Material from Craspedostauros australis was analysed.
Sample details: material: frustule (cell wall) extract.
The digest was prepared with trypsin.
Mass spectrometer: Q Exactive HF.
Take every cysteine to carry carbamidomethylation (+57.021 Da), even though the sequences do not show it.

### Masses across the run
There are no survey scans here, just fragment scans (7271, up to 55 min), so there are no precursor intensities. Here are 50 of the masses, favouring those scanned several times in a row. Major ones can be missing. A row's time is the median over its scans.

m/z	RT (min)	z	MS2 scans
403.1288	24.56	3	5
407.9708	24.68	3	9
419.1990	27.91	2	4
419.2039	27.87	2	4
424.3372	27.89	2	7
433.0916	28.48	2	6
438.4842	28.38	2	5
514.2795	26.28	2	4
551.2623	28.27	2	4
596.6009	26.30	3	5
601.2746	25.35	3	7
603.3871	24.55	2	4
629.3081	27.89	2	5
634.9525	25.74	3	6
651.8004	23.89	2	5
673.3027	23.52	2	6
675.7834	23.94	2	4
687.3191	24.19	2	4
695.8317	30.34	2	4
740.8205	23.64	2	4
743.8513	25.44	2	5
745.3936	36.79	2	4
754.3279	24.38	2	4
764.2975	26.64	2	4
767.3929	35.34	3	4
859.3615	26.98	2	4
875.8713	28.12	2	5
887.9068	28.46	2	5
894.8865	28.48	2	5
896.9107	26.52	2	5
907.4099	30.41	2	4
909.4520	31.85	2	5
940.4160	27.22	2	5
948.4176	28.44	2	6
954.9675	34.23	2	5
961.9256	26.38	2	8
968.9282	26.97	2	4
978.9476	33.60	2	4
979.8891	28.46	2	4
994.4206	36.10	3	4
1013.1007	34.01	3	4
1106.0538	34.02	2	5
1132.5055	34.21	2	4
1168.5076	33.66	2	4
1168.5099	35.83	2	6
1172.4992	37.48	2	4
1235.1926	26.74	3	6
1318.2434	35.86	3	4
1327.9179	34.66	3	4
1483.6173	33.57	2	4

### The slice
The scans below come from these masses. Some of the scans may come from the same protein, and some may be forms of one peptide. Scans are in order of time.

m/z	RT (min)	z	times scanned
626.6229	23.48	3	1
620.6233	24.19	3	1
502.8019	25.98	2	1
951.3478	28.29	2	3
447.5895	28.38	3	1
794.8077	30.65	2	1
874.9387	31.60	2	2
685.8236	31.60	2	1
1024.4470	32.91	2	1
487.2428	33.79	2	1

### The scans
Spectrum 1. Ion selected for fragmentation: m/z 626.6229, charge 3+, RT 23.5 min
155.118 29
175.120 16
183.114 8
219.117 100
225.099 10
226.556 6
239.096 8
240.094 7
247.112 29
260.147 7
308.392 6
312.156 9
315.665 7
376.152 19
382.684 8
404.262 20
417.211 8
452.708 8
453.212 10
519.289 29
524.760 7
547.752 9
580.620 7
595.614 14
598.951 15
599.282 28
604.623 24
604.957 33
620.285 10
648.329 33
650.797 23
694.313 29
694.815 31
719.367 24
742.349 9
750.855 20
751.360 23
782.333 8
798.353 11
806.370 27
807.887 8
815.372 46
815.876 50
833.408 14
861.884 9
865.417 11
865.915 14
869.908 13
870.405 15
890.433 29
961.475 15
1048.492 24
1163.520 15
Rank 1: M(+15.99)VELSHDSAGNAEDTKR at M+2, near certain, 99%
From: Clathrin light chain (CAUS1442_LOCUS13358, A0A7S0F5J0)
Assignments:
y1	175.120
y3	404.262
y4	519.289
y4^2	260.147
y5	648.329
y6	719.367
y7	833.408
y7^2	417.211
y8	890.433
y9	961.475
y10	1048.492
y10^2	524.760
y11	1163.520
y12^2	650.797
y13^2	694.313
y14^2	750.855
y15^2	815.372
b2	247.112
b3	376.152
y5-H2O^2	315.665
y14-NH3^2	742.349
y15-H2O^2	806.370
b2-CH4SO	183.114
b3-CH4SO	312.156
a2	219.117
precursor-CH4SO^3	604.623
precursor-NH3^3	620.285
SH internal	225.099
LSHD internal	453.212
precursor-CH4SO^3 13C	604.957
y13^2 13C	694.815
y14^2 13C	751.360
y15^2 13C	815.876

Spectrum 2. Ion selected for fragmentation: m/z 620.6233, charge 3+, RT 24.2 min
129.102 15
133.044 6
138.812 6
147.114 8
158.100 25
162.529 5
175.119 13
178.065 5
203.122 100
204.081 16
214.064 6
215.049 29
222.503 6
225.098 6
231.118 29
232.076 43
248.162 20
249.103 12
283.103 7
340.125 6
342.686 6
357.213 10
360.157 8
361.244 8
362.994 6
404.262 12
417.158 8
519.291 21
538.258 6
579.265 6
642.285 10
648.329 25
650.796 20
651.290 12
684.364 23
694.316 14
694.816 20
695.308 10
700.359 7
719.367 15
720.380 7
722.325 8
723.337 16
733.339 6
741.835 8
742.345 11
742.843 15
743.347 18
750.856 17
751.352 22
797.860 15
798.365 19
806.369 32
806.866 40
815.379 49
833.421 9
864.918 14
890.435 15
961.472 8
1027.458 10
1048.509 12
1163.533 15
Rank 1: MVELSHDSAGNAEDTKR, near certain, 99%
From: Clathrin light chain (CAUS1442_LOCUS13358, A0A7S0F5J0)
Assignments:
y1	175.119
y3	404.262
y4	519.291
y5	648.329
y6	719.367
y7	833.421
y8	890.435
y9	961.472
y10	1048.509
y11	1163.533
y12^2	650.796
y13^2	694.316
y14^2	750.856
y15^2	815.379
y16^2	864.918
b2	231.118
b3	360.157
b10	1027.458
y12-NH3^2	642.285
y14-NH3^2	742.345
y15-H2O^2	806.369
y15-NH3^2	806.866
a2	203.122
SH internal	225.098
SHD internal	340.125
y13^2 13C	694.816
y14-NH3^2 13C	742.843
y14-NH3^2 13C2	743.347
y14^2 13C	751.352

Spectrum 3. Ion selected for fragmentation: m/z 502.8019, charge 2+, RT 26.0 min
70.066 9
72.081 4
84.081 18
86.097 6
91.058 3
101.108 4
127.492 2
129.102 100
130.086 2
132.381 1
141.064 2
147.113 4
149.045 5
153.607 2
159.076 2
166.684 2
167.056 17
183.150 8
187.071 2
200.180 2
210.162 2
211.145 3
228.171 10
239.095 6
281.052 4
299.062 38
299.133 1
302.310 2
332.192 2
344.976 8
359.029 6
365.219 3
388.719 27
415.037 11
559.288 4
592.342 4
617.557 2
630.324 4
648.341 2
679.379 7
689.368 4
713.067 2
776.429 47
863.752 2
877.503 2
Rank 1: KVPSGGLFAK at M+1, near certain, 99%
From: PDZ domain-containing protein (CAUS1442_LOCUS15412, A0A7R9ZTG1)
Assignments:
y1	147.113
y3	365.219
y6	592.342
y7	679.379
y8	776.429
y8^2	388.719
b2	228.171
y1-H2O	129.102
y1-NH3	130.086
b2-H2O	210.162
b2-NH3	211.145
a1	101.108
PSGG internal	299.133
PSGGLF internal	559.288
imm. P	70.066
imm. V	72.081
imm. K-NH3	84.081
imm. L/I	86.097

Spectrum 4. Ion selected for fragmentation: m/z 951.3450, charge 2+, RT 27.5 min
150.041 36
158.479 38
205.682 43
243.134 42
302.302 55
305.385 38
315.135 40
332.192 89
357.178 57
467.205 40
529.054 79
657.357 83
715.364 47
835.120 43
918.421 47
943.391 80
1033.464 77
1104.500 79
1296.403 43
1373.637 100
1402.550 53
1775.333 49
Rank 1: unassigned

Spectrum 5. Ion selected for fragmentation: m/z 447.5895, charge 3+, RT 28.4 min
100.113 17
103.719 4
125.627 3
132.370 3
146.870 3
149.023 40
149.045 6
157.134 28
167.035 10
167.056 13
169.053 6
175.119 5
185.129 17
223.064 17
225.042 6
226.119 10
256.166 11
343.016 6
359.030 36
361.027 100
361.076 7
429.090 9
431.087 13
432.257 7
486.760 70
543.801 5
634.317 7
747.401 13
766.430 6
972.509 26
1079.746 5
Rank 1: IAAIPQLSDKER, near certain, 99%
From: Uncharacterized protein (CAUS1442_LOCUS3914, A0A7R9WQB8)
Assignments:
y1	175.119
y3	432.257
y5	634.317
y6	747.401
y8	972.509
y8^2	486.760
b2	185.129
b3	256.166
a2	157.134

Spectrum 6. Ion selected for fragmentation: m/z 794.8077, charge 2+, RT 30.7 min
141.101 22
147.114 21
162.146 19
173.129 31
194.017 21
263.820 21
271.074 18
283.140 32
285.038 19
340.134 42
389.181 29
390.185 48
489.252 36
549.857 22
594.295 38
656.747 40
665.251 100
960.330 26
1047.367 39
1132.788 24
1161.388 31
Rank 1: unassigned

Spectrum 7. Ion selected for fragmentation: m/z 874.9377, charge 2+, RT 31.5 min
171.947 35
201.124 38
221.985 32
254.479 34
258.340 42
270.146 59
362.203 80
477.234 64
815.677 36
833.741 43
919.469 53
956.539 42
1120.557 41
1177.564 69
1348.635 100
Rank 1: LSSLGNGGGSTDLLDGSAK, very likely, 90%
From: Kinesin motor domain-containing protein (CAUS1442_LOCUS4843, A0A7R9WR67)
Assignments:
y4	362.203
y5	477.234
y9	919.469
y12	1120.557
y13	1177.564
y15	1348.635
b2	201.124
b3-H2O	270.146

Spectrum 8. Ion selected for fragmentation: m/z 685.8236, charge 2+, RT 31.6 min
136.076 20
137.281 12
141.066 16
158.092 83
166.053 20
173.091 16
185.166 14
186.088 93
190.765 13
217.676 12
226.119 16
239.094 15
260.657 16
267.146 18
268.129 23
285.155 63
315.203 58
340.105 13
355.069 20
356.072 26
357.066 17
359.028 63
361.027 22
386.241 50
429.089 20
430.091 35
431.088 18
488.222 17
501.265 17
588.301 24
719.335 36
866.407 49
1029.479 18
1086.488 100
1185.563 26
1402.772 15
Rank 1: NAVGYFMSDAPAK, near certain, 99%
From: PDZ domain-containing protein (CAUS1442_LOCUS15435, A0A7R9ZTY7)
Assignments:
y3	315.203
y4	386.241
y5	501.265
y6	588.301
y7	719.335
y8	866.407
y9	1029.479
y10	1086.488
y11	1185.563
b2	186.088
b3	285.155
b3-H2O	267.146
b3-NH3	268.129
b5-NH3	488.222
a2	158.092
imm. Y	136.076

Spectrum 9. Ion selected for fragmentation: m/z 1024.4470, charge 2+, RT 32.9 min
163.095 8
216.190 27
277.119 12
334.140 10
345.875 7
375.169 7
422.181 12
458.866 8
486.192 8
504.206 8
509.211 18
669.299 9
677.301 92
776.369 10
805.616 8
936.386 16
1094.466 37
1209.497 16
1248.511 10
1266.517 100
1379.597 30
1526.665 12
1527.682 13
Rank 1: FEGSTFIGDGTCVPASSCR, near certain, 99%
From: Uncharacterized protein (CAUS1442_LOCUS7953, A0A7R9ZMJ2)
Assignments:
y3	422.181
y4	509.211
y6	677.301
y7	776.369
y10	1094.466
y11	1209.497
y12	1266.517
y13	1379.597
y14	1526.665
b2	277.119
b3	334.140
y12-H2O	1248.511
b5-H2O	504.206

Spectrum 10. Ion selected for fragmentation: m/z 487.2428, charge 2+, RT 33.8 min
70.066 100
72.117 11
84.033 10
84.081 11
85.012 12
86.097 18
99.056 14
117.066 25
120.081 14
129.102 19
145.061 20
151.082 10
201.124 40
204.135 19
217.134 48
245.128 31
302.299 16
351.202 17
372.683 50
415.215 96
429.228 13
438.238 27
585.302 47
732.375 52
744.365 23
Rank 1: GSPFFSFGK, near certain, 99%
From: Uncharacterized protein (CAUS1442_LOCUS3765, A0A7R9WRR3)
Assignments:
y2	204.135
y3	351.202
y4	438.238
y5	585.302
y6	732.375
y7^2	415.215
b2	145.061
y1-H2O	129.102
a2	117.066
PF-CO internal	217.134
PF internal	245.128
imm. P	70.066
imm. K-NH3	84.081
imm. F	120.081

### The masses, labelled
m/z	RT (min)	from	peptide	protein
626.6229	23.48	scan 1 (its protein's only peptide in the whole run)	M(+15.99)VELSHDSAGNAEDTKR at M+2	Clathrin light chain (A0A7S0F5J0) (rests on one peptide)
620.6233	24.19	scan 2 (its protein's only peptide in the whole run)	MVELSHDSAGNAEDTKR	Clathrin light chain (A0A7S0F5J0) (rests on one peptide)
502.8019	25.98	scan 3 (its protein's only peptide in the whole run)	KVPSGGLFAK at M+1	PDZ domain-containing protein (A0A7R9ZTG1) (rests on one peptide)
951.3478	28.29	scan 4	unassigned	-
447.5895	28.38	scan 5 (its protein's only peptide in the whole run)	IAAIPQLSDKER	Uncharacterized protein (A0A7R9WQB8) (rests on one peptide)
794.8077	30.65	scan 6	unassigned	-
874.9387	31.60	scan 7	LSSLGNGGGSTDLLDGSAK	Kinesin motor domain-containing protein (A0A7R9WR67)
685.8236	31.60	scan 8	NAVGYFMSDAPAK	PDZ domain-containing protein (A0A7R9ZTY7)
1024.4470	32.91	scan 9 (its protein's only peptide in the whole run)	FEGSTFIGDGTCVPASSCR	Uncharacterized protein (A0A7R9ZMJ2) (rests on one peptide)
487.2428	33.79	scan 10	GSPFFSFGK	Uncharacterized protein (A0A7R9WRR3)